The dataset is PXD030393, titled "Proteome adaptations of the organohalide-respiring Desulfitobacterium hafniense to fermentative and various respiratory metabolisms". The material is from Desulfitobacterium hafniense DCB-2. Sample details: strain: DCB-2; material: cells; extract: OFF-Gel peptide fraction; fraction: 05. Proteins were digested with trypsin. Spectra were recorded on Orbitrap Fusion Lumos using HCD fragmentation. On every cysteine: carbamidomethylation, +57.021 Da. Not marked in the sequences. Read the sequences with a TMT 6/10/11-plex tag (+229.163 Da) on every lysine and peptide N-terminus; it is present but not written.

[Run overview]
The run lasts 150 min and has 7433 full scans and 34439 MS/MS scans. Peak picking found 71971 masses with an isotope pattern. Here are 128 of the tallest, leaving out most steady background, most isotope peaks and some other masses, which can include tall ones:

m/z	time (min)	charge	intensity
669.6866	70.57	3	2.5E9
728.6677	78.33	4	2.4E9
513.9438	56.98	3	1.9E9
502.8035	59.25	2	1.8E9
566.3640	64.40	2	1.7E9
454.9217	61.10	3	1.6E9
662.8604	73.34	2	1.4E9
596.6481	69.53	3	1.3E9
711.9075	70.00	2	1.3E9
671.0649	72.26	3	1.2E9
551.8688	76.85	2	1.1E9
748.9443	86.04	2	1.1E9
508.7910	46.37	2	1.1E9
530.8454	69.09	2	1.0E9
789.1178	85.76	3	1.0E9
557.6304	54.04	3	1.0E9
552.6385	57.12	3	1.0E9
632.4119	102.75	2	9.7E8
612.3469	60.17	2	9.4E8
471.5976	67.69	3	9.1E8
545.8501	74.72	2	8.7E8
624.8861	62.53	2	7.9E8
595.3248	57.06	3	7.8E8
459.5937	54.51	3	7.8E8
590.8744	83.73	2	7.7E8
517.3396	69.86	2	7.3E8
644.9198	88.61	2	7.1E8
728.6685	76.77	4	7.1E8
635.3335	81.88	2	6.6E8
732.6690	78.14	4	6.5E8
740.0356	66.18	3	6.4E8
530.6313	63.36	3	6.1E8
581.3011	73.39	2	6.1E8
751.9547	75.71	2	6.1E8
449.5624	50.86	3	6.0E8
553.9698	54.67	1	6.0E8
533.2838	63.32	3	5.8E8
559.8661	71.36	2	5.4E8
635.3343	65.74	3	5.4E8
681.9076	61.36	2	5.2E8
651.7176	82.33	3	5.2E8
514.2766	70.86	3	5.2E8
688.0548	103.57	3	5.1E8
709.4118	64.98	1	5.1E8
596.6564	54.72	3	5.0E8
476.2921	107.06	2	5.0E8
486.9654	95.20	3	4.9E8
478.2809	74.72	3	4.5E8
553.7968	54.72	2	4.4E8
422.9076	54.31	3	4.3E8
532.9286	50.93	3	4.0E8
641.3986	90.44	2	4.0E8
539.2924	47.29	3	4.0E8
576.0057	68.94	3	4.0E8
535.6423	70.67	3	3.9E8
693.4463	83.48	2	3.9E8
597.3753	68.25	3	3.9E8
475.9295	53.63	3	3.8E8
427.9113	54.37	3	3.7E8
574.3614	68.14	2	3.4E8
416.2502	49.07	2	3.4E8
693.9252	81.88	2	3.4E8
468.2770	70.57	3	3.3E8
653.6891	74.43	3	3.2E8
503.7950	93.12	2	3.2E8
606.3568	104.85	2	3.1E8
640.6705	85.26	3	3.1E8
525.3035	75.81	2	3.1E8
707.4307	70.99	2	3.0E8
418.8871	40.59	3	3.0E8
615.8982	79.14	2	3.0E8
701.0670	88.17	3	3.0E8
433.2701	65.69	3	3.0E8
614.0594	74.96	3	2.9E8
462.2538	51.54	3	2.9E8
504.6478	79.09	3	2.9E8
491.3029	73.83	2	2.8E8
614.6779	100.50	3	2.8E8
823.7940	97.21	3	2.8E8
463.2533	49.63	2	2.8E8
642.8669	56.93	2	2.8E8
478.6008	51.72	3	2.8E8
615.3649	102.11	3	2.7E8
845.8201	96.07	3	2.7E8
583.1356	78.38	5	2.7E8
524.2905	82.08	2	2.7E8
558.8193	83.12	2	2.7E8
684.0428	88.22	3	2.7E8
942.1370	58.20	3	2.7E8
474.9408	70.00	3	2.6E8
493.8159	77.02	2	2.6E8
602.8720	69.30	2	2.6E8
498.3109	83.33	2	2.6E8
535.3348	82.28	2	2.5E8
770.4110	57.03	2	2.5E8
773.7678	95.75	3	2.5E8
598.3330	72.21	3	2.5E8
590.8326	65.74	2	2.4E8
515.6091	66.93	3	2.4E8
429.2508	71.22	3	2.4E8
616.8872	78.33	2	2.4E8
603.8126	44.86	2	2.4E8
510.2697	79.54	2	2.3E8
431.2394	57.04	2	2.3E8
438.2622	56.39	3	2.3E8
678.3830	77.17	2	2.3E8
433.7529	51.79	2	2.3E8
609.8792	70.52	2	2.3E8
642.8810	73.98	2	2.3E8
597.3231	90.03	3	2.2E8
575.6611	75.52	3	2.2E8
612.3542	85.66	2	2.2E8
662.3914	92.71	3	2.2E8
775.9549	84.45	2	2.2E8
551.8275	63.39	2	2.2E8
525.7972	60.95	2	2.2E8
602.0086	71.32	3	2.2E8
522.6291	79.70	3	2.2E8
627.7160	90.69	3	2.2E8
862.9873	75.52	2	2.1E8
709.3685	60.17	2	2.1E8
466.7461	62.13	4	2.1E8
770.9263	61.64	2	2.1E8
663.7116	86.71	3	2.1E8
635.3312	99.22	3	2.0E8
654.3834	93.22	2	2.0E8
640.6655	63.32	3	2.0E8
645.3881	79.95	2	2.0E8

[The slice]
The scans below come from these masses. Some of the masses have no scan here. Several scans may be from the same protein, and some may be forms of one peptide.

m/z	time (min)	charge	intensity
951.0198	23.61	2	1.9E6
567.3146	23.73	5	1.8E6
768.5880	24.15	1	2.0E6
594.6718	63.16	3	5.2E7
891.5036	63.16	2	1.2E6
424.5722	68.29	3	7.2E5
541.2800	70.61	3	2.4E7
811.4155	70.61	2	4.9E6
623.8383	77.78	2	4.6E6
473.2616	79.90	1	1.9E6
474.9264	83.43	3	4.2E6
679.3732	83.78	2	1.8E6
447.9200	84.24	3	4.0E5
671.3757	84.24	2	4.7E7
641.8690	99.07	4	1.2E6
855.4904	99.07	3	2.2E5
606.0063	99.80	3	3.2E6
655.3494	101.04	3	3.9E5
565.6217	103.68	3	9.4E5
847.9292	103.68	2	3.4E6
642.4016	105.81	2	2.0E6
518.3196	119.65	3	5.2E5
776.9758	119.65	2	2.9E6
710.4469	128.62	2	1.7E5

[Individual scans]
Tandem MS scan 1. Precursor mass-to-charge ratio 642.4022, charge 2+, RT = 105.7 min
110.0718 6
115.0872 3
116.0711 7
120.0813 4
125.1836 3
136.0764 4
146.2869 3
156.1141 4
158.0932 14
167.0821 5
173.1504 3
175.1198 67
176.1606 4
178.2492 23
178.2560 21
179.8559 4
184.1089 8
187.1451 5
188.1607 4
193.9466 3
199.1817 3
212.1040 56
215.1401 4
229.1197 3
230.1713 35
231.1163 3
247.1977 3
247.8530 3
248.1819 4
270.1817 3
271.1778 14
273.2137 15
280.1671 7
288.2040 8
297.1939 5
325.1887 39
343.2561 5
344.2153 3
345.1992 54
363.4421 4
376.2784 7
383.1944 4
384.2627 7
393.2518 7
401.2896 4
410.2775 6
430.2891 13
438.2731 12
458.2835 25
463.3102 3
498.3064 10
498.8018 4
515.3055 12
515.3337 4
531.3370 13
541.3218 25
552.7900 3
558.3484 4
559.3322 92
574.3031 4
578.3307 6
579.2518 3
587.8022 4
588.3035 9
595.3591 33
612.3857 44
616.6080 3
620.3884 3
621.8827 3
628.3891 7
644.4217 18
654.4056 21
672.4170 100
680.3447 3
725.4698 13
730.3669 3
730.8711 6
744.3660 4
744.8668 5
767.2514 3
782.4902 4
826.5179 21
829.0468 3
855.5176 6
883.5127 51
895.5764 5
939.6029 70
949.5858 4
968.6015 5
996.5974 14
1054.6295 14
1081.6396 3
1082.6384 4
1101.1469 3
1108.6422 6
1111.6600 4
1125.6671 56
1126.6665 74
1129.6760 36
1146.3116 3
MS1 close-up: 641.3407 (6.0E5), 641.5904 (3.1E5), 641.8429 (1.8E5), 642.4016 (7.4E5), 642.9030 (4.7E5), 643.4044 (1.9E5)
Matches: {"DLTIPNLLR": "99%"}
Source protein: Pyridinium-3,5-bisthiocarboxylic acid mononucleotide nickel insertion protein (larC, B8G2K7)
Assignments: y1 +R (175.1198), y2 +L (288.2040), y3 +L (401.2896), y4 +N (515.3337), y5 +P (612.3857), y6 +I (725.4698), y7 +T (826.5179), y8 +L (939.6029), b1 +D (345.1992), b2 +L (458.2835), b3 +T (559.3322), b4 +I (672.4170), b6 +PN (883.5127), b7 +L (996.5974), y1-NH3 (158.0932), y2-NH3 (271.1778), y3-NH3 (384.2627), y4-NH3 (498.3064), y5-NH3 (595.3591), b3-H2O (541.3218), b4-H2O (654.4056), a2 (430.2891), a3 (531.3370), a4 (644.4217), a6 (855.5176), a7 (968.6015), int(PN-CO) (184.1089), int(LT-CO) (187.1451), int(PN) (212.1040), int(LT) (215.1401), int(IPN) (325.1887), int(IPNL) (438.2731), tag ion (230.1713)

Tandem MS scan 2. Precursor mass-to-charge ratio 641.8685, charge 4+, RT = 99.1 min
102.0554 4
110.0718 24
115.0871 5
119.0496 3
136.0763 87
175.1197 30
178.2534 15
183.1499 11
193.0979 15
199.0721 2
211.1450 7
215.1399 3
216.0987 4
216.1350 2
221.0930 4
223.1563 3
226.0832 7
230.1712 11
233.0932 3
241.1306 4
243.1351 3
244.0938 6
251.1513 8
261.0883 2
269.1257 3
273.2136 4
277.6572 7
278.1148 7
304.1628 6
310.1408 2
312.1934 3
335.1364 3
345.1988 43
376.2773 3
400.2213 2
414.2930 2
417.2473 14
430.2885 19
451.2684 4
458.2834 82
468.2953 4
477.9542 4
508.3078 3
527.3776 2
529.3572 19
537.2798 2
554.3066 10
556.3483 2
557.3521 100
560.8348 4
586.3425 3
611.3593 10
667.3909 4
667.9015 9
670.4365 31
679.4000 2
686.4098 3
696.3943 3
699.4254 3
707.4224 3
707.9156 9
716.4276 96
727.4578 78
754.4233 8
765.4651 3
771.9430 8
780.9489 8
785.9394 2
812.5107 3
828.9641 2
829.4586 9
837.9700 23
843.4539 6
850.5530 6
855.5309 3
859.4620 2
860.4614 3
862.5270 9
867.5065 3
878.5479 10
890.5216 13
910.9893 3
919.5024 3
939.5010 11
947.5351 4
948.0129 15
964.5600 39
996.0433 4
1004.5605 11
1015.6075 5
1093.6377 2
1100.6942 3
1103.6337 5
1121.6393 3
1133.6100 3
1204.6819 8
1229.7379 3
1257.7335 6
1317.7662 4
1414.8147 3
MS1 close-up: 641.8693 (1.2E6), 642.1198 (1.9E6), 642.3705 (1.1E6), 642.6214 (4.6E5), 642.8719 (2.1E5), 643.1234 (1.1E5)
Matches: {"DLVLGYNEPLTRPLSLHLER": "99%"}
Source protein: ABC transporter related (Dhaf_3134, B8G096)
Assignments: y1 +R (175.1197), y2 +E (304.1628), y3 +L (417.2473), y4 +H (554.3066), y4++ (277.6572), y5 +L (667.3909), y6 +S (754.4233), y7 +L (867.5065), y8 +P (964.5600), y9++ +R (560.8348), y10++ +T (611.3593), y11++ +L (667.9015), y12++ +P (716.4276), y12+++ (477.9542), y13++ +E (780.9489), y14++ +N (837.9700), y15++ +Y (919.5024), y16++ +G (948.0129), b1 +D (345.1988), b2 +L (458.2834), b3 +V (557.3521), b4 +L (670.4365), b5 +G (727.4578), b6 +Y (890.5216), b7 +N (1004.5605), b8 +E (1133.6100), y3-NH3 (400.2213), y4-NH3 (537.2798), y8-NH3 (947.5351), y9-NH3 (1103.6337), y10-NH3 (1204.6819), y11-NH3 (1317.7662), y12-NH3 (1414.8147), y12-H2O++ (707.4224), y12-NH3++ (707.9156), y13-H2O++ (771.9430), y14-H2O++ (828.9641), y14-NH3++ (829.4586), y15-NH3++ (910.9893), y16-NH3++ (939.5010), y17-NH3++ (996.0433), a2 (430.2885), a3 (529.3572), a6 (862.5270), int(PL-CO) (183.1499), int(GY-CO) (193.0979), int(PL) (211.1450), int(LT) (215.1399), int(NE-CO) (216.0987), int(GY) (221.0930), int(LH-CO) (223.1563), int(NE-H2O) (226.0832), int(LE) (243.1351), int(NE) (244.0938), int(LH) (251.1513), int(YN) (278.1148), int(PLT) (312.1934), int(GYN) (335.1364), int(LSLH) (451.2684), int(PLTR) (468.2953), imm(E) (102.0554), imm(H) (110.0718), imm(Y) (136.0763), tag ion (230.1712)

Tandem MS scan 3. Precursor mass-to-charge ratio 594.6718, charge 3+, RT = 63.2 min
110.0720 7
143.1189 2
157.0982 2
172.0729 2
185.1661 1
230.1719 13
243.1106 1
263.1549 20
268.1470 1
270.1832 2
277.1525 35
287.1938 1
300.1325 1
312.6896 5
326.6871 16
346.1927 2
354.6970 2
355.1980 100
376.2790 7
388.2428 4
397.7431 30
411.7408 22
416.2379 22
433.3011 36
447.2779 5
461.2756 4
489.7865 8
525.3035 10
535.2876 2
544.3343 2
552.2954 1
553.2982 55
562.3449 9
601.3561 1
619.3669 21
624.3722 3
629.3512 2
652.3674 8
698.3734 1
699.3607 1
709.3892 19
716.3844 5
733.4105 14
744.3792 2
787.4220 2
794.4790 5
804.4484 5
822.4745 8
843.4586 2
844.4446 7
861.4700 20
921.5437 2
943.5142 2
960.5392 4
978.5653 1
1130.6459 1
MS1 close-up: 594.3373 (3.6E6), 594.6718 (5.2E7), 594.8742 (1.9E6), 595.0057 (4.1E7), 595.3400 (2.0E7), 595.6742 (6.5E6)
Matches: {"GEHVGLVGANGEGK": "99%"}
Source protein: ABC transporter related (Dhaf_3134, B8G096)
Assignments: y1 +K (376.2790), y2 +G (433.3011), y3 +E (562.3449), y4 +G (619.3669), y5 +N (733.4105), y6 +A (804.4484), y7 +G (861.4700), y8 +V (960.5392), y10 +GL (1130.6459), b1 +G (287.1938), b2 +E (416.2379), b3 +H (553.2982), b3++ (277.1525), b4 +V (652.3674), b4++ (326.6871), b5 +G (709.3892), b5++ (355.1980), b6 +L (822.4745), b6++ (411.7408), b7 +V (921.5437), b7++ (461.2756), b8 +G (978.5653), b8++ (489.7865), b9++ +A (525.3035), y3-H2O (544.3343), y4-H2O (601.3561), y5-NH3 (716.3844), y6-NH3 (787.4220), y7-H2O (843.4586), y7-NH3 (844.4446), y8-NH3 (943.5142), b3-H2O (535.2876), b3-H2O++ (268.1470), b5-H2O++ (346.1927), a2 (388.2428), a4 (624.3722), a6 (794.4790), int(VG) (157.0982), int(NG) (172.0729), int(GAN) (243.1106), int(VGL) (270.1832), int(GANG) (300.1325), imm(H) (110.0720), tag ion (230.1719)

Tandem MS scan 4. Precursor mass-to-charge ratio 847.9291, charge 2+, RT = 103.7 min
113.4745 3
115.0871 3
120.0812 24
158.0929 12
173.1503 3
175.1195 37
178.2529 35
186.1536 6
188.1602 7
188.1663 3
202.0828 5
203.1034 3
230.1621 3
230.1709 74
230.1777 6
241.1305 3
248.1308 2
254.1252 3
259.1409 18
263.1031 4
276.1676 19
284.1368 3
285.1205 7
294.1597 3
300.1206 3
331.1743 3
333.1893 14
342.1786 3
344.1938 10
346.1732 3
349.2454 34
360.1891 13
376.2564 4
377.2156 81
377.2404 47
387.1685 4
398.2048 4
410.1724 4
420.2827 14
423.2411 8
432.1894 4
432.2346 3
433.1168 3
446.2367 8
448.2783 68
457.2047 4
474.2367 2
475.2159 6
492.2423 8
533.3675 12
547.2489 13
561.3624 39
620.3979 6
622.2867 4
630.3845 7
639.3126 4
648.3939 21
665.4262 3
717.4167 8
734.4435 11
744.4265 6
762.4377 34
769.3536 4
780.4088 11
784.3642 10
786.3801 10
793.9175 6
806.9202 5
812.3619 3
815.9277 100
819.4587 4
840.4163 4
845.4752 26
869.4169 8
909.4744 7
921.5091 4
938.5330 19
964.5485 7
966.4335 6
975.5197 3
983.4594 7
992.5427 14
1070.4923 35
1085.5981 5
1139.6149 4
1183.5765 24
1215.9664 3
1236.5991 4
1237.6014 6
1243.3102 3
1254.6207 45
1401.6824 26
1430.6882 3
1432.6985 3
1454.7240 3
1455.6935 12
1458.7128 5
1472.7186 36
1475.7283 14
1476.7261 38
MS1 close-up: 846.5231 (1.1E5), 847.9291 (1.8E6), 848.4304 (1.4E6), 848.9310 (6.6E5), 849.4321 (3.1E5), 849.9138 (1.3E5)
Matches: {"FAISNM[+15.9949]FFDTTR": "99%"}
Source protein: Tryptophanase (tnaA, Q24Q61)
Assignments: y1 +R (175.1195), y2 +T (276.1676), y3 +T (377.2156), y4 +D (492.2423), y5 +F (639.3126), y6 +F (786.3801), b1 +F (377.2404), b2 +A (448.2783), b3 +I (561.3624), b4 +S (648.3939), b5 +N (762.4377), b6 +M[+15.9949] (909.4744), y1-NH3 (158.0929), y2-NH3 (259.1409), y3-NH3 (360.1891), y4-H2O (474.2367), y4-NH3 (475.2159), y5-NH3 (622.2867), y6-NH3 (769.3536), y7-CH4SO (869.4169), y8-CH4SO (983.4594), y9-CH4SO (1070.4923), y10-CH4SO (1183.5765), y11-CH4SO (1254.6207), b4-H2O (630.3845), b5-H2O (744.4265), b6-CH4SO (845.4752), b7-CH4SO (992.5427), b8-CH4SO (1139.6149), b10-H2O (1401.6824), a1 (349.2454), a2 (420.2827), a3 (533.3675), a4 (620.3979), a5 (734.4435), prec-CH4SO++ (815.9277), int(SN) (202.0828), int(TT) (203.1034), int(FD) (263.1031), int(FFD) (410.1724), imm(F) (120.0812), tag ion (230.1709)

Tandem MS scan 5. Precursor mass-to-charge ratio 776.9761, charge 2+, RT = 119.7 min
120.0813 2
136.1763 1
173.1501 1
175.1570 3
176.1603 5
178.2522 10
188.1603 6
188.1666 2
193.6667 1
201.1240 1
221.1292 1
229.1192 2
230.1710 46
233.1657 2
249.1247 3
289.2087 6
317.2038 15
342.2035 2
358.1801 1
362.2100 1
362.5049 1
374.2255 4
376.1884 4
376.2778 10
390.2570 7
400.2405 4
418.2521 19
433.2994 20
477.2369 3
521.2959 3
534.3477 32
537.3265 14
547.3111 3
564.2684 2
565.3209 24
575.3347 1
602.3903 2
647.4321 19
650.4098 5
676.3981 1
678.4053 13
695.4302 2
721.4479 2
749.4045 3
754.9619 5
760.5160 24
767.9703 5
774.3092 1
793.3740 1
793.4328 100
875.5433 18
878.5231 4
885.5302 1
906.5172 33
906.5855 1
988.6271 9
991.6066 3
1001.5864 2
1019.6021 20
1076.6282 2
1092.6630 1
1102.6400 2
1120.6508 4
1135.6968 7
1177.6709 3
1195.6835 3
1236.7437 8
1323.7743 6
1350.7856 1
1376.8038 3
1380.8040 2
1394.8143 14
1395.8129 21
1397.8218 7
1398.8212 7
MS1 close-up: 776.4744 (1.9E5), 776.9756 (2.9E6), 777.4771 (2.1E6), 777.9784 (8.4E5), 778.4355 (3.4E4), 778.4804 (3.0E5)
Matches: {"STFLDIITGK": "99%"}
Source protein: ABC transporter related (Dhaf_3134, B8G096)
Assignments: y1 +K (376.2778), y2 +G (433.2994), y3 +T (534.3477), y4 +I (647.4321), y5 +I (760.5160), y6 +D (875.5433), y7 +L (988.6271), y8 +F (1135.6968), y9 +T (1236.7437), b1 +S (317.2038), b2 +T (418.2521), b3 +F (565.3209), b4 +L (678.4053), b5 +D (793.4328), b6 +I (906.5172), b7 +I (1019.6021), b8 +T (1120.6508), b9 +G (1177.6709), b2-H2O (400.2405), b3-H2O (547.3111), b7-H2O (1001.5864), b8-H2O (1102.6400), a1 (289.2087), a2 (390.2570), a3 (537.3265), a4 (650.4098), a6 (878.5231), a7 (991.6066), prec-H2O++ (767.9703), int(LD-CO) (201.1240), int(TF-CO) (221.1292), int(LD) (229.1192), int(TF) (249.1247), int(LDI) (342.2035), int(TFL) (362.2100), int(FLD) (376.1884), int(TFLD) (477.2369), imm(F) (120.0813), tag ion (230.1710)

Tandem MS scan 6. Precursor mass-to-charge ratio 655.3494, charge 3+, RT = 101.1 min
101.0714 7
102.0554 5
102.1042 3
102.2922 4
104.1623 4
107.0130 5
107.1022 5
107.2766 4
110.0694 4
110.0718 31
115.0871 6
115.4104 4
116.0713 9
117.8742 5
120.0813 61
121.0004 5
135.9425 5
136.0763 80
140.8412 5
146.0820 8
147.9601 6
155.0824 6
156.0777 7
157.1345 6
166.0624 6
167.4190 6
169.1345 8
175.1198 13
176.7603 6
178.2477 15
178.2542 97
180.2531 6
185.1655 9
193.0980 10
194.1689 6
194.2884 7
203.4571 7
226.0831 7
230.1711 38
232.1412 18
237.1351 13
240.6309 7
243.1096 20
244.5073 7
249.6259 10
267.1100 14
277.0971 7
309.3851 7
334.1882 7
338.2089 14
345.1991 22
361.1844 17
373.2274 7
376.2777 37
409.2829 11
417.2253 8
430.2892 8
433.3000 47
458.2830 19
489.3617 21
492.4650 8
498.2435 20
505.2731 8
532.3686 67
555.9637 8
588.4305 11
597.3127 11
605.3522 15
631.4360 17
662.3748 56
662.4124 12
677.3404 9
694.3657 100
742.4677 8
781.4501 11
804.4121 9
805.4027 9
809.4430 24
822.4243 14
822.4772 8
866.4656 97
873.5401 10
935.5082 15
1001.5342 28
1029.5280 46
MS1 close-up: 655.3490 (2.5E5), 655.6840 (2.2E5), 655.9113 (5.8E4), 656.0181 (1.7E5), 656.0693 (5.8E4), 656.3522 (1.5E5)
Matches: {"DIFGFGYIQPVHQ[+0.9840]GR": "99%"}
Source protein: Tryptophanase (tnaA, Q24Q61)
Assignments: y1 +R (175.1198), y2 +G (232.1412), y3 +Q[+0.9840] (361.1844), y4 +H (498.2435), y4++ (249.6259), y5 +V (597.3127), y6 +P (694.3657), y7 +Q (822.4243), y8 +I (935.5082), b1 +D (345.1991), b2 +I (458.2830), b3 +F (605.3522), b4 +G (662.3748), b5 +F (809.4430), b6 +G (866.4656), b7 +Y (1029.5280), y6-NH3 (677.3404), y7-NH3 (805.4027), a2 (430.2892), a5 (781.4501), a7 (1001.5342), int(VH) (237.1351), int(HQ[+0.9840]) (267.1100), int(PVH) (334.1882), imm(Q) (101.0714), imm(H) (110.0718), imm(F) (120.0813), imm(Y) (136.0763), tag ion (230.1711)

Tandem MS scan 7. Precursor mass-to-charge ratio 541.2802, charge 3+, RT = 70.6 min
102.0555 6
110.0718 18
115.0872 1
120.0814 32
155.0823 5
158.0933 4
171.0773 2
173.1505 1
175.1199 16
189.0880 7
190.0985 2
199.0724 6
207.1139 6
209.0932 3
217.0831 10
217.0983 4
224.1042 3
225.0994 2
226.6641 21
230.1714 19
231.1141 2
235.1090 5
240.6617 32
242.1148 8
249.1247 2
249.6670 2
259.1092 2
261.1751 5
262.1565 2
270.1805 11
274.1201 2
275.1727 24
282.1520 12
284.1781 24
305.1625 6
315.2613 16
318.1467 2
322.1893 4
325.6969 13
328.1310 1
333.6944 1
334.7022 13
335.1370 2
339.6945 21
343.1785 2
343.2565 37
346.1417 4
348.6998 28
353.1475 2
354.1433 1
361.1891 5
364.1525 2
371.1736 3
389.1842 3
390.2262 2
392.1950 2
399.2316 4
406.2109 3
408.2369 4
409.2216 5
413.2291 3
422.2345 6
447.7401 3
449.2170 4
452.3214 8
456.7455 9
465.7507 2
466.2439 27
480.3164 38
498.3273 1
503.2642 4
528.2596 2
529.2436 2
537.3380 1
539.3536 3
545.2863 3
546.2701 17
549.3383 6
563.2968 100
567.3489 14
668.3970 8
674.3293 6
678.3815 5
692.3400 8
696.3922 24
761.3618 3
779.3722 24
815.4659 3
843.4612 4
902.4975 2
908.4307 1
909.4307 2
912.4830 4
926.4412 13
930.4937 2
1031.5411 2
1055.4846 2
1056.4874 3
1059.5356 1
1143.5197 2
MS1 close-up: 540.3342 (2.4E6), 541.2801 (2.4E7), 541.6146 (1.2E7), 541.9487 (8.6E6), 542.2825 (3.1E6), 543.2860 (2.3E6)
Matches: {"IHSEFSEPGSFR": "99%"}
Source protein: Uroporphyrinogen decarboxylase (URO-D) domain-containing protein (Dhaf_2932, B8FYN2)
Assignments: y1 +R (175.1199), y2 +F (322.1893), y3 +S (409.2216), y4 +G (466.2439), y5 +P (563.2968), y5++ (282.1520), y6 +E (692.3400), y7 +S (779.3722), y8 +F (926.4412), y9 +E (1055.4846), b1 +I (343.2565), b2 +H (480.3164), b2++ (240.6617), b3 +S (567.3489), b3++ (284.1781), b4 +E (696.3922), b4++ (348.6998), b5 +F (843.4612), b5++ (422.2345), b6 +S (930.4937), b6++ (465.7507), b7 +E (1059.5356), y1-NH3 (158.0933), y2-NH3 (305.1625), y3-NH3 (392.1950), y4-NH3 (449.2170), y5-H2O (545.2863), y5-NH3 (546.2701), y6-H2O (674.3293), y7-H2O (761.3618), y8-H2O (908.4307), b3-H2O (549.3383), b3-H2O++ (275.1727), b4-H2O (678.3815), b4-H2O++ (339.6945), b5-H2O++ (413.2291), b6-H2O (912.4830), b6-H2O++ (456.7455), a1 (315.2613), a2 (452.3214), a3 (539.3536), a4 (668.3970), a5 (815.4659), a6 (902.4975), a7 (1031.5411), int(PG) (155.0823), int(SE-CO) (189.0880), int(SE-H2O) (199.0724), int(FS-CO) (207.1139), int(SE) (217.0831), int(FS-H2O) (217.0983), int(PGS-H2O) (224.1042), int(HS) (225.0994), int(FS) (235.1090), int(PGS) (242.1148), int(SEF-H2O) (346.1417), int(HSE) (354.1433), int(SEF) (364.1525), int(PGSF) (389.1842), imm(E) (102.0555), imm(H) (110.0718), imm(F) (120.0814), tag ion (230.1714), y8-H2O isotope (909.4307), y9 isotope (1056.4874)

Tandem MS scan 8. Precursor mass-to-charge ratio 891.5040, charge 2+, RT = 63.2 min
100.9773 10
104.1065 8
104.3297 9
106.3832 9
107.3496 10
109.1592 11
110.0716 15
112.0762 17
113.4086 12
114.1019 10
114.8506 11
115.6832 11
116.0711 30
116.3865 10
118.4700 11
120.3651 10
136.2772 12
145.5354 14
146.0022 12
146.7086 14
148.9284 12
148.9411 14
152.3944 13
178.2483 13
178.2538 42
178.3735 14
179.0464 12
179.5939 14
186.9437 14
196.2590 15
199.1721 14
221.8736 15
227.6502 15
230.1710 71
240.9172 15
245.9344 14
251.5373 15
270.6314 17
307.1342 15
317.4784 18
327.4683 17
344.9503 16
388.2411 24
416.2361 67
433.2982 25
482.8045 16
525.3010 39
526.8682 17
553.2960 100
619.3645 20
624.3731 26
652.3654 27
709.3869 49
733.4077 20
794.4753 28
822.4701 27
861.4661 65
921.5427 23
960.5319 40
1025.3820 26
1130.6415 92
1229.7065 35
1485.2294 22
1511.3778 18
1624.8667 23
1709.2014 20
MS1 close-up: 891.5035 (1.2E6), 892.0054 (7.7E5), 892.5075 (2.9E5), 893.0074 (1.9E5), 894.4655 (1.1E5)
Same neutral mass as scan 3, at another charge and at about the same time. Shared peaks include scan 3's b7, b9++, y2, y4, y5, y7, y8 and y10.
Matches: {"GEHVGLVGANGEGK": "99%"}
Source protein: ABC transporter related (Dhaf_3134, B8G096)
Assignments: y2 +GK (433.2982), y4 +GE (619.3645), y5 +N (733.4077), y7 +GA (861.4661), y8 +V (960.5319), y10 +GL (1130.6415), y11 +V (1229.7065), b2 +GE (416.2361), b3 +H (553.2960), b4 +V (652.3654), b5 +G (709.3869), b6 +L (822.4701), b7 +V (921.5427), b9++ +GA (525.3010), a2 (388.2411), a4 (624.3731), a6 (794.4753), imm(H) (110.0716), tag ion (230.1710)

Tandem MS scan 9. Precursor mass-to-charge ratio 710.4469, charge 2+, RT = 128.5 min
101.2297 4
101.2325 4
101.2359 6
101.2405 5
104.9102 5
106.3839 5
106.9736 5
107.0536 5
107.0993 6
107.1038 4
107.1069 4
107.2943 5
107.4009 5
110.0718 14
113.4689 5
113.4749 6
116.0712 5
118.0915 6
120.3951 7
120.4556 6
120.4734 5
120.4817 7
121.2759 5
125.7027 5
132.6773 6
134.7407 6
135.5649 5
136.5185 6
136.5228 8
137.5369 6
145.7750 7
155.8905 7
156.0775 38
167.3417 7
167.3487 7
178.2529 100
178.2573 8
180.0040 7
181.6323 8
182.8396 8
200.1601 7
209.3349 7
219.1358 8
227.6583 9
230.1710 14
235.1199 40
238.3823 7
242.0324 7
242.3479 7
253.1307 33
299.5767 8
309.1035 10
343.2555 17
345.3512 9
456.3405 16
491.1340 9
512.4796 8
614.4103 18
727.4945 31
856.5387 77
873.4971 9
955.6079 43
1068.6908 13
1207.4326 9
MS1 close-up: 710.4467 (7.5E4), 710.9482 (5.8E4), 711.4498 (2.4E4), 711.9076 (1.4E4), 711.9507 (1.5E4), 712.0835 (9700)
Matches: {"ILSALEVLVPH": "99%"}
Source protein: Uroporphyrinogen decarboxylase (URO-D) domain-containing protein (Dhaf_2932, B8FYN2)
Assignments: y1 +H (156.0775), y2 +P (253.1307), b1 +I (343.2555), b2 +L (456.3405), b4 +SA (614.4103), b5 +L (727.4945), b6 +E (856.5387), b7 +V (955.6079), b8 +L (1068.6908), y2-H2O (235.1199), imm(H) (110.0718), tag ion (230.1710)

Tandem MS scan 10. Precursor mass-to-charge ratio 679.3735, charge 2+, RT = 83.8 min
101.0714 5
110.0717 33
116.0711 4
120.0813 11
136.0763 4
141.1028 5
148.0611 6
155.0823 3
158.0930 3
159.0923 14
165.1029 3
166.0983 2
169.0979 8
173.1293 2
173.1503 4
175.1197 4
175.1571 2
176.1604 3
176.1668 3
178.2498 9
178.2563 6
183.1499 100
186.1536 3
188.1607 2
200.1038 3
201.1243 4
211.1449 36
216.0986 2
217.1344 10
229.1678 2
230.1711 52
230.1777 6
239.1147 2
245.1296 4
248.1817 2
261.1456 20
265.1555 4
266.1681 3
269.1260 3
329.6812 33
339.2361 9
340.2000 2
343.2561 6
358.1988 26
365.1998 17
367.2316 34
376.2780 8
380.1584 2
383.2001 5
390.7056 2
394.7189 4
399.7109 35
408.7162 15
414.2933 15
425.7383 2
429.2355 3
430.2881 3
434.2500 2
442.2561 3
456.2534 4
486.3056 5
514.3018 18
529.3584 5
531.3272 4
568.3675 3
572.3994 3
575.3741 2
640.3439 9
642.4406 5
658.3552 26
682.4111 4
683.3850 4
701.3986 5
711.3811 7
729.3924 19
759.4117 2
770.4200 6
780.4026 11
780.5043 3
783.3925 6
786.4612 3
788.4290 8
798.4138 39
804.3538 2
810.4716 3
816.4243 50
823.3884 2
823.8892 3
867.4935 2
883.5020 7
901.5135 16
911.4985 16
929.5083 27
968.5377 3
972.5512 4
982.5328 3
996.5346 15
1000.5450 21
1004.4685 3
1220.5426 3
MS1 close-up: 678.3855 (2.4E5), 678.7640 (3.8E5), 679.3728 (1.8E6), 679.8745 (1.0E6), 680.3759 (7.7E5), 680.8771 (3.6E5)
Matches: no confident match

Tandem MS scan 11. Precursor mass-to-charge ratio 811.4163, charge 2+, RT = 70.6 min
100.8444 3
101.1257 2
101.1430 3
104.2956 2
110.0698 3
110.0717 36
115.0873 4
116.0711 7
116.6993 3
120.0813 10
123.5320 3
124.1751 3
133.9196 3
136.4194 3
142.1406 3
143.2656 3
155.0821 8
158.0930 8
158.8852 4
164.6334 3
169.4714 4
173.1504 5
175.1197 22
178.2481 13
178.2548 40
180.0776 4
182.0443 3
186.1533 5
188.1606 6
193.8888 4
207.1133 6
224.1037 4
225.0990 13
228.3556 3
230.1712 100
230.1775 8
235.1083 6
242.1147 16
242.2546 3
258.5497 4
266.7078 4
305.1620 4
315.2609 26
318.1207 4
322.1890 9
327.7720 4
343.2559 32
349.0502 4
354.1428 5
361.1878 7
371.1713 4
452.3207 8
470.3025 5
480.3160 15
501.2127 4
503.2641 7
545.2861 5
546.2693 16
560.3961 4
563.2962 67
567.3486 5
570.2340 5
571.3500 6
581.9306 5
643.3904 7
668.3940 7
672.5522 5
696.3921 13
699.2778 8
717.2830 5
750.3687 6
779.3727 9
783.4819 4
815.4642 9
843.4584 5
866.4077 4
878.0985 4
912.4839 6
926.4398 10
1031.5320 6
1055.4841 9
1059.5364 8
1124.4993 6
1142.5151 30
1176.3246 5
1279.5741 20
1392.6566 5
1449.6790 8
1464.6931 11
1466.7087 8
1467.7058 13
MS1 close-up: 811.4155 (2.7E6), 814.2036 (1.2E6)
Same neutral mass as scan 7, in a different charge state and at about the same time. The peaks in common include scan 7's b5, b7, y1, y2, y5, y7, y8 and y9.
Matches: {"IHSEFSEPGSFR": "99%"}
Source protein: Uroporphyrinogen decarboxylase (URO-D) domain-containing protein (Dhaf_2932, B8FYN2)
Assignments: y1 +R (175.1197), y2 +F (322.1890), y5 +PGS (563.2962), y7 +SE (779.3727), y8 +F (926.4398), y9 +E (1055.4841), y10 +S (1142.5151), y11 +H (1279.5741), b1 +I (343.2559), b2 +H (480.3160), b3 +S (567.3486), b4 +E (696.3921), b5 +F (843.4584), b7 +SE (1059.5364), y1-NH3 (158.0930), y2-NH3 (305.1620), y5-H2O (545.2861), y5-NH3 (546.2693), y10-H2O (1124.4993), b6-H2O (912.4839), a1 (315.2609), a2 (452.3207), a4 (668.3940), a5 (815.4642), int(PG) (155.0821), int(FS-CO) (207.1133), int(PGS-H2O) (224.1037), int(HS) (225.0990), int(FS) (235.1083), int(PGS) (242.1147), int(HSE) (354.1428), int(HSEF) (501.2127), imm(H) (110.0717), imm(F) (120.0813), tag ion (230.1712)

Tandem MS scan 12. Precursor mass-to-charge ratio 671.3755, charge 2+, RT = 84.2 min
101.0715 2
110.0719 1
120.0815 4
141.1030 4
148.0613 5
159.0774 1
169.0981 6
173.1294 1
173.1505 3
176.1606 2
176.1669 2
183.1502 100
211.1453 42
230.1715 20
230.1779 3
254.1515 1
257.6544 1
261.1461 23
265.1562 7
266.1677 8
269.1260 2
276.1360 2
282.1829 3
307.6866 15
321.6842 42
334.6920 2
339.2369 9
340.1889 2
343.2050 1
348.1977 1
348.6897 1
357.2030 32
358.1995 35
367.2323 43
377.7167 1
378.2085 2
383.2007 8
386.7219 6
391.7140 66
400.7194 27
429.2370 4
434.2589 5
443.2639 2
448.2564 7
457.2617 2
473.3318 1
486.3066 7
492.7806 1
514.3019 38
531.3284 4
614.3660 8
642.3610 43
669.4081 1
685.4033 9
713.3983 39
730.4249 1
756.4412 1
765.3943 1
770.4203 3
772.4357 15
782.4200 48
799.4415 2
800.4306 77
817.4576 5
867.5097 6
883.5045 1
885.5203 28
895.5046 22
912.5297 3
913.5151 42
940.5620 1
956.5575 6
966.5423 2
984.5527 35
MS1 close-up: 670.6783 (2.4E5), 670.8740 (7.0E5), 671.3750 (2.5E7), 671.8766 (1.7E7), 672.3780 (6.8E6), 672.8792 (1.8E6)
Matches: {"HFQASLAPIE": "99%"}
Source protein: Tryptophanase (tnaA, Q24Q61)
Assignments: y1 +E (148.0613), y2 +I (261.1461), y3 +P (358.1995), y4 +A (429.2370), b1 +H (367.2323), b2 +F (514.3019), b3 +Q (642.3610), b4 +A (713.3983), b5 +S (800.4306), b5++ (400.7194), b6 +L (913.5151), b6++ (457.2617), b7 +A (984.5527), b7++ (492.7806), y3-H2O (340.1889), b5-H2O (782.4200), b5-H2O++ (391.7140), b6-H2O (895.5046), b6-H2O++ (448.2564), b7-H2O (966.5423), a1 (339.2369), a2 (486.3066), a3 (614.3660), a4 (685.4033), a5 (772.4357), a6 (885.5203), a7 (956.5575), int(AP-CO) (141.1030), int(AS) (159.0774), int(AP) (169.0981), int(PI-CO) (183.1502), int(PI) (211.1453), int(FQ) (276.1360), int(LAP) (282.1829), imm(Q) (101.0715), imm(H) (110.0719), imm(F) (120.0815), tag ion (230.1715)

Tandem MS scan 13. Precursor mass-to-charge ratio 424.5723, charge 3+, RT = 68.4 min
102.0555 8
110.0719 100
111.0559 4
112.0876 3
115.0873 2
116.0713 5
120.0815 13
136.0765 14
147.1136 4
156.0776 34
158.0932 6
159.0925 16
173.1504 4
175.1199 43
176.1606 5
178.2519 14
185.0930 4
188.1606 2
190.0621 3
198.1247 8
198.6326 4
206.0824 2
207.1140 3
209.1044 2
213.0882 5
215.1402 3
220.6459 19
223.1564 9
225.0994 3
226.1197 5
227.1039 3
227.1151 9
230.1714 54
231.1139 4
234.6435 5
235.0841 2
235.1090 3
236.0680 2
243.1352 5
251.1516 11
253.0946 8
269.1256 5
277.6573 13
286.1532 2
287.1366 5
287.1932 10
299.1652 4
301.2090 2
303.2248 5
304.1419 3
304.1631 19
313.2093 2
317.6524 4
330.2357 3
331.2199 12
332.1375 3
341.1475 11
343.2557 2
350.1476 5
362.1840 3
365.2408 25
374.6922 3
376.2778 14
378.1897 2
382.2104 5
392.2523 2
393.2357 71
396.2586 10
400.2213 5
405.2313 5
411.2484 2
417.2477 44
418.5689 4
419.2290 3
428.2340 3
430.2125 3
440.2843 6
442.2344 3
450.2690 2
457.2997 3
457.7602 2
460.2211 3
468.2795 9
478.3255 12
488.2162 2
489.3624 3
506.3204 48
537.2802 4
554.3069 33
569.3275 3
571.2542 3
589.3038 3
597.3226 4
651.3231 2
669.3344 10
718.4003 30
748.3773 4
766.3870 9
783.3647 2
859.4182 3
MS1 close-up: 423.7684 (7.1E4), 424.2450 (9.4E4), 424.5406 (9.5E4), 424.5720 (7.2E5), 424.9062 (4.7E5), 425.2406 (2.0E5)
Matches: {"YLPDHLER": "99%"}
Source protein: Glycosyl transferase family 8 (Dhaf_1294, B8G232)
Assignments: y1 +R (175.1199), y2 +E (304.1631), y3 +L (417.2477), y4 +H (554.3069), y4++ (277.6573), y5 +D (669.3344), y6 +P (766.3870), b1 +Y (393.2357), b2 +L (506.3204), b4 +PD (718.4003), b5++ +H (428.2340), y1-NH3 (158.0932), y2-H2O (286.1532), y2-NH3 (287.1366), y3-NH3 (400.2213), y4-NH3 (537.2802), y5-H2O (651.3231), y6-H2O (748.3773), y6-H2O++ (374.6922), b5-H2O++ (419.2290), a1 (365.2408), a2 (478.3255), prec-H2O+++ (418.5689), int(PD-CO) (185.0930), int(PD) (213.0882), int(LE-CO) (215.1402), int(HL-CO) (223.1564), int(DH-CO) (225.0994), int(LE) (243.1352), int(HL) (251.1516), int(DH) (253.0946), int(PDH) (350.1476), imm(E) (102.0555), imm(H) (110.0719), imm(R-NH3) (112.0876), imm(Y) (136.0765), tag ion (230.1714)

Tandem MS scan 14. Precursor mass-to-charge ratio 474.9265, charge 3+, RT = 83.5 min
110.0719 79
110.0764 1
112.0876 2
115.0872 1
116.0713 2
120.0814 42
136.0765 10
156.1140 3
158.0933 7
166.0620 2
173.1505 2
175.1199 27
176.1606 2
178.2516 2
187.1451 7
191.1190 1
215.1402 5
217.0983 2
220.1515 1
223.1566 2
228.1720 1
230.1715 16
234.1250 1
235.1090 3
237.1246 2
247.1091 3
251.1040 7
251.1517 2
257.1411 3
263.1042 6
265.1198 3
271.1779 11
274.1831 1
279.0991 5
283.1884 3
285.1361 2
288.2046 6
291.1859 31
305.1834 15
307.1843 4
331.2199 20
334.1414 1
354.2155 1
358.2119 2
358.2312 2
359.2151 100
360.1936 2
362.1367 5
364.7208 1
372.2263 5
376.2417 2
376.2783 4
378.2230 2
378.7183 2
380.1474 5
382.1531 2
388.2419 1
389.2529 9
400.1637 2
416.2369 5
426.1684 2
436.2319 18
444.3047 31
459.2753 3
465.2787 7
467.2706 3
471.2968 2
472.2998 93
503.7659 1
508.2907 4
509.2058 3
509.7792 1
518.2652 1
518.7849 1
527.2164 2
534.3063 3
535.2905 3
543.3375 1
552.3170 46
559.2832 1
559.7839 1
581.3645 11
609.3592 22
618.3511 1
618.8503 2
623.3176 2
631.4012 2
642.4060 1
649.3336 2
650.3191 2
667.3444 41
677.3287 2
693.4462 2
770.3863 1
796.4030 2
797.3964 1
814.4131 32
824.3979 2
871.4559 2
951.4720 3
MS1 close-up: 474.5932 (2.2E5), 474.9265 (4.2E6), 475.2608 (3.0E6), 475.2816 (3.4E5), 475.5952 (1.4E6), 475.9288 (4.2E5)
Matches: {"EIHFDYTLR": "99%"}
Source protein: DNA mismatch repair protein MutS domain protein (Dhaf_3595, B8FQS5)
Assignments: y1 +R (175.1199), y2 +L (288.2046), y3 +T (389.2529), y4 +Y (552.3170), y5 +D (667.3444), y6 +F (814.4131), y7 +H (951.4720), b1 +E (359.2151), b2 +I (472.2998), b3 +H (609.3592), b3++ (305.1834), b4++ +F (378.7183), b5 +D (871.4559), b5++ (436.2319), y1-NH3 (158.0933), y2-NH3 (271.1779), y3-NH3 (372.2263), y4-H2O (534.3063), y4-NH3 (535.2905), y5-H2O (649.3336), y5-NH3 (650.3191), y6-H2O (796.4030), b7-H2O++ (559.2832), a1 (331.2199), a2 (444.3047), a3 (581.3645), int(TL-CO) (187.1451), int(TL) (215.1402), int(IH-CO) (223.1566), int(FD-CO) (235.1090), int(YT-CO) (237.1246), int(YT-H2O) (247.1091), int(DY-CO) (251.1040), int(IH) (251.1517), int(HF-CO) (257.1411), int(FD) (263.1042), int(YT) (265.1198), int(DY) (279.0991), int(HF) (285.1361), int(DYT-H2O) (362.1367), int(DYT) (380.1474), int(HFD) (400.1637), int(FDY) (426.1684), int(FDYT) (527.2164), imm(H) (110.0719), imm(R-NH3) (112.0876), imm(F) (120.0814), imm(Y) (136.0765), tag ion (230.1715), b7-H2O++ isotope (559.7839)

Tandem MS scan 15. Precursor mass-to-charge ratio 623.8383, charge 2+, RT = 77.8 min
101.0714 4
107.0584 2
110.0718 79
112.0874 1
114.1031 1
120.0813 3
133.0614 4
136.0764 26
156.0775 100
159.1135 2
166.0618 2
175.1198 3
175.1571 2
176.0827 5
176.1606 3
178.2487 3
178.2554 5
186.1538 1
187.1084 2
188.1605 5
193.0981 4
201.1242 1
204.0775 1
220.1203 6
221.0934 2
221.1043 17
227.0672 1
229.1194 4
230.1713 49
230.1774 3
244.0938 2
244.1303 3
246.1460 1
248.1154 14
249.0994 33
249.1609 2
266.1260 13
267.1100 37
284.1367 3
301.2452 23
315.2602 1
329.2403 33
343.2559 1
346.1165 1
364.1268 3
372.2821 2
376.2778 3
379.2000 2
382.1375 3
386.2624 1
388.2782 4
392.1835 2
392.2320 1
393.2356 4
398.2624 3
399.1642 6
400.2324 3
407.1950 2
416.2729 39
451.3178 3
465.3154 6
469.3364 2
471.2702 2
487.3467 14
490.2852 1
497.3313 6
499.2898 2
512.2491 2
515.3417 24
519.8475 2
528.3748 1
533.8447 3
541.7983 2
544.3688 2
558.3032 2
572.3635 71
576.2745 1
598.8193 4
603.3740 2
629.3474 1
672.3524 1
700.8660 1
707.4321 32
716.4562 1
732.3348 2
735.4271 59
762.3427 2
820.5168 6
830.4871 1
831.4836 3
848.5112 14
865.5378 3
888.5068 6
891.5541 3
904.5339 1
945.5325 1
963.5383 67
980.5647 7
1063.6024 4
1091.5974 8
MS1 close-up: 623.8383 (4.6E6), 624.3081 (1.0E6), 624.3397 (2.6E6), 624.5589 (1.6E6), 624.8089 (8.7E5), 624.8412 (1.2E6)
Matches: {"VSVGYLDQH": "99%"}
Source protein: ABC transporter related (Dhaf_3134, B8G096)
Assignments: y1 +H (156.0775), y2 +Q (284.1367), y3 +D (399.1642), y4 +L (512.2491), y6 +GY (732.3348), b1 +V (329.2403), b2 +S (416.2729), b3 +V (515.3417), b4 +G (572.3635), b5 +Y (735.4271), b6 +L (848.5112), b7 +D (963.5383), b8 +Q (1091.5974), y2-H2O (266.1260), y2-NH3 (267.1100), y3-NH3 (382.1375), y4-NH3++ (248.1154), b2-H2O (398.2624), b3-H2O (497.3313), b7-H2O (945.5325), a1 (301.2452), a2 (388.2782), a3 (487.3467), a4 (544.3688), a5 (707.4321), a6 (820.5168), a8 (1063.6024), int(SV-CO) (159.1135), int(SV) (187.1084), int(GY-CO) (193.0981), int(LD-CO) (201.1242), int(GY) (221.0934), int(LD) (229.1194), int(DQ) (244.0938), int(SVG) (244.1303), int(YLD) (392.1835), int(SVGY) (407.1950), imm(Q) (101.0714), imm(H) (110.0718), imm(Y) (136.0764), tag ion (230.1713)

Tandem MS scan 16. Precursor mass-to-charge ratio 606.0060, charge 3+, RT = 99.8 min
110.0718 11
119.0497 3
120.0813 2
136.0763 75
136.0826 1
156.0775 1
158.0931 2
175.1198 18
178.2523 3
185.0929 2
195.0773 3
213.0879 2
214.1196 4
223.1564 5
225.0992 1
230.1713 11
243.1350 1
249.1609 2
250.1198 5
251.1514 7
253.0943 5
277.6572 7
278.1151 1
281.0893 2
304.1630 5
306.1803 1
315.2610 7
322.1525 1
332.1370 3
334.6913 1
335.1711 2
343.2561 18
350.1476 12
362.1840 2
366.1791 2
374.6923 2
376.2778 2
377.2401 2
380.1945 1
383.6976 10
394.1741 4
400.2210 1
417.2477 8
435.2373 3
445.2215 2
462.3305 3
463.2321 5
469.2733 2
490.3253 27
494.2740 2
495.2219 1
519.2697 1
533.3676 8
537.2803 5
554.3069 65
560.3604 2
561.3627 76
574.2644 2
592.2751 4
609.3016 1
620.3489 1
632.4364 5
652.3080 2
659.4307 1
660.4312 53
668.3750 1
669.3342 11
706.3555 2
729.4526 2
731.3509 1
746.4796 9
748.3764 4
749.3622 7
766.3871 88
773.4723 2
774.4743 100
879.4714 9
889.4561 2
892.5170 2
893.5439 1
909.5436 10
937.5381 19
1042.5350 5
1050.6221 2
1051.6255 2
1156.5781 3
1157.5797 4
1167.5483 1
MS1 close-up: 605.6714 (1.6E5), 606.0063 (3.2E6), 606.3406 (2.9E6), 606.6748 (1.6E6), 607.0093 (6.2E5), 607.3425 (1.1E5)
Against scan 13, this peptide measures about 544.30 Da heavier. Shared peaks include scan 13's y1, y2, y3, y4, y4++, y5 and y6. Moved by the same mass: that scan's b1 to 937.5381 (b6 here), b2 to 1050.6221 (b7 here).
Matches: {"IFAVNYLPDHLER": "99%"}
Source protein: Glycosyl transferase family 8 (Dhaf_1294, B8G232)
Assignments: y1 +R (175.1198), y2 +E (304.1630), y3 +L (417.2477), y4 +H (554.3069), y4++ (277.6572), y5 +D (669.3342), y5++ (335.1711), y6 +P (766.3871), y6++ (383.6976), y7 +L (879.4714), y8 +Y (1042.5350), y9 +N (1156.5781), b1 +I (343.2561), b2 +F (490.3253), b3 +A (561.3627), b4 +V (660.4312), b5 +N (774.4743), b6 +Y (937.5381), b7 +L (1050.6221), y1-NH3 (158.0931), y3-NH3 (400.2210), y4-NH3 (537.2803), y5-NH3 (652.3080), y6-H2O (748.3764), y6-NH3 (749.3622), y6-H2O++ (374.6923), a1 (315.2610), a2 (462.3305), a3 (533.3676), a4 (632.4364), a5 (746.4796), a6 (909.5436), int(PD-CO) (185.0929), int(PD) (213.0879), int(VN) (214.1196), int(HL-CO) (223.1564), int(DH-CO) (225.0992), int(LE) (243.1350), int(NY-CO) (250.1198), int(HL) (251.1514), int(DH) (253.0943), int(NY) (278.1151), int(PDH) (350.1476), int(HLE-H2O) (362.1840), int(DHL) (366.1791), int(HLE) (380.1945), int(LPDH) (463.2321), int(DHLE) (495.2219), int(PDHLE) (592.2751), imm(H) (110.0718), imm(F) (120.0813), imm(Y) (136.0763), tag ion (230.1713), b7 isotope (1051.6255), y9 isotope (1157.5797)

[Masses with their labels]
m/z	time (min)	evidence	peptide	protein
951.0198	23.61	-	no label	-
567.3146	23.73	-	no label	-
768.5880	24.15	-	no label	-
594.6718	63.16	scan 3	GEHVGLVGANGEGK	ABC transporter related (B8G096)
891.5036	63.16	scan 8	GEHVGLVGANGEGK	ABC transporter related (B8G096)
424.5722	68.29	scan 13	YLPDHLER	Glycosyl transferase family 8 (B8G232)
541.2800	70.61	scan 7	IHSEFSEPGSFR	Uroporphyrinogen decarboxylase (URO-D) domain-containing protein (B8FYN2)
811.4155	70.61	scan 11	IHSEFSEPGSFR	Uroporphyrinogen decarboxylase (URO-D) domain-containing protein (B8FYN2)
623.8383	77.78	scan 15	VSVGYLDQH	ABC transporter related (B8G096)
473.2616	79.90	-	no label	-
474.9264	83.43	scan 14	EIHFDYTLR	DNA mismatch repair protein MutS domain protein (B8FQS5)
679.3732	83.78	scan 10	no label	-
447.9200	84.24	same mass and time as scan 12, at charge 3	HFQASLAPIE	tnaA
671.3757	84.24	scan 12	HFQASLAPIE	tnaA
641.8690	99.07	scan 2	DLVLGYNEPLTRPLSLHLER	ABC transporter related (B8G096)
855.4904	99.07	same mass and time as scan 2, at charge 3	DLVLGYNEPLTRPLSLHLER	ABC transporter related (B8G096)
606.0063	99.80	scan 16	IFAVNYLPDHLER	Glycosyl transferase family 8 (B8G232)
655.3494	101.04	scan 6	DIFGFGYIQPVHQ[+0.9840]GR	tnaA
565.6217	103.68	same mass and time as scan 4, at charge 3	FAISNM[+15.9949]FFDTTR	tnaA
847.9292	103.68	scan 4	FAISNM[+15.9949]FFDTTR	tnaA
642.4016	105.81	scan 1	DLTIPNLLR	larC
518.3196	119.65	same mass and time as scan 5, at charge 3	STFLDIITGK	ABC transporter related (B8G096)
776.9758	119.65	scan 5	STFLDIITGK	ABC transporter related (B8G096)
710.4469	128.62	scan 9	ILSALEVLVPH	Uroporphyrinogen decarboxylase (URO-D) domain-containing protein (B8FYN2)

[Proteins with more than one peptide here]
- Scans 2, 3, 5, 8 and 15: 4 peptides of ABC transporter related (Dhaf_3134, B8G096). These scans cover residues 29-52, 66-74 and 330-349 of its 518 residues.
- Scans 4, 6 and 12: 3 peptides of Tryptophanase (tnaA, Q24Q61). These scans cover residues 93-107, 123-134 and 458-467 of its 467 residues.
- Scans 7, 9 and 11: 2 peptides of Uroporphyrinogen decarboxylase (URO-D) domain-containing protein (Dhaf_2932, B8FYN2). These scans cover residues 142-153 and 221-231 of its 397 residues.
- Scans 13 and 16: 2 peptides of Glycosyl transferase family 8 (Dhaf_1294, B8G232). These scans cover residues 86-98 of its 280 residues.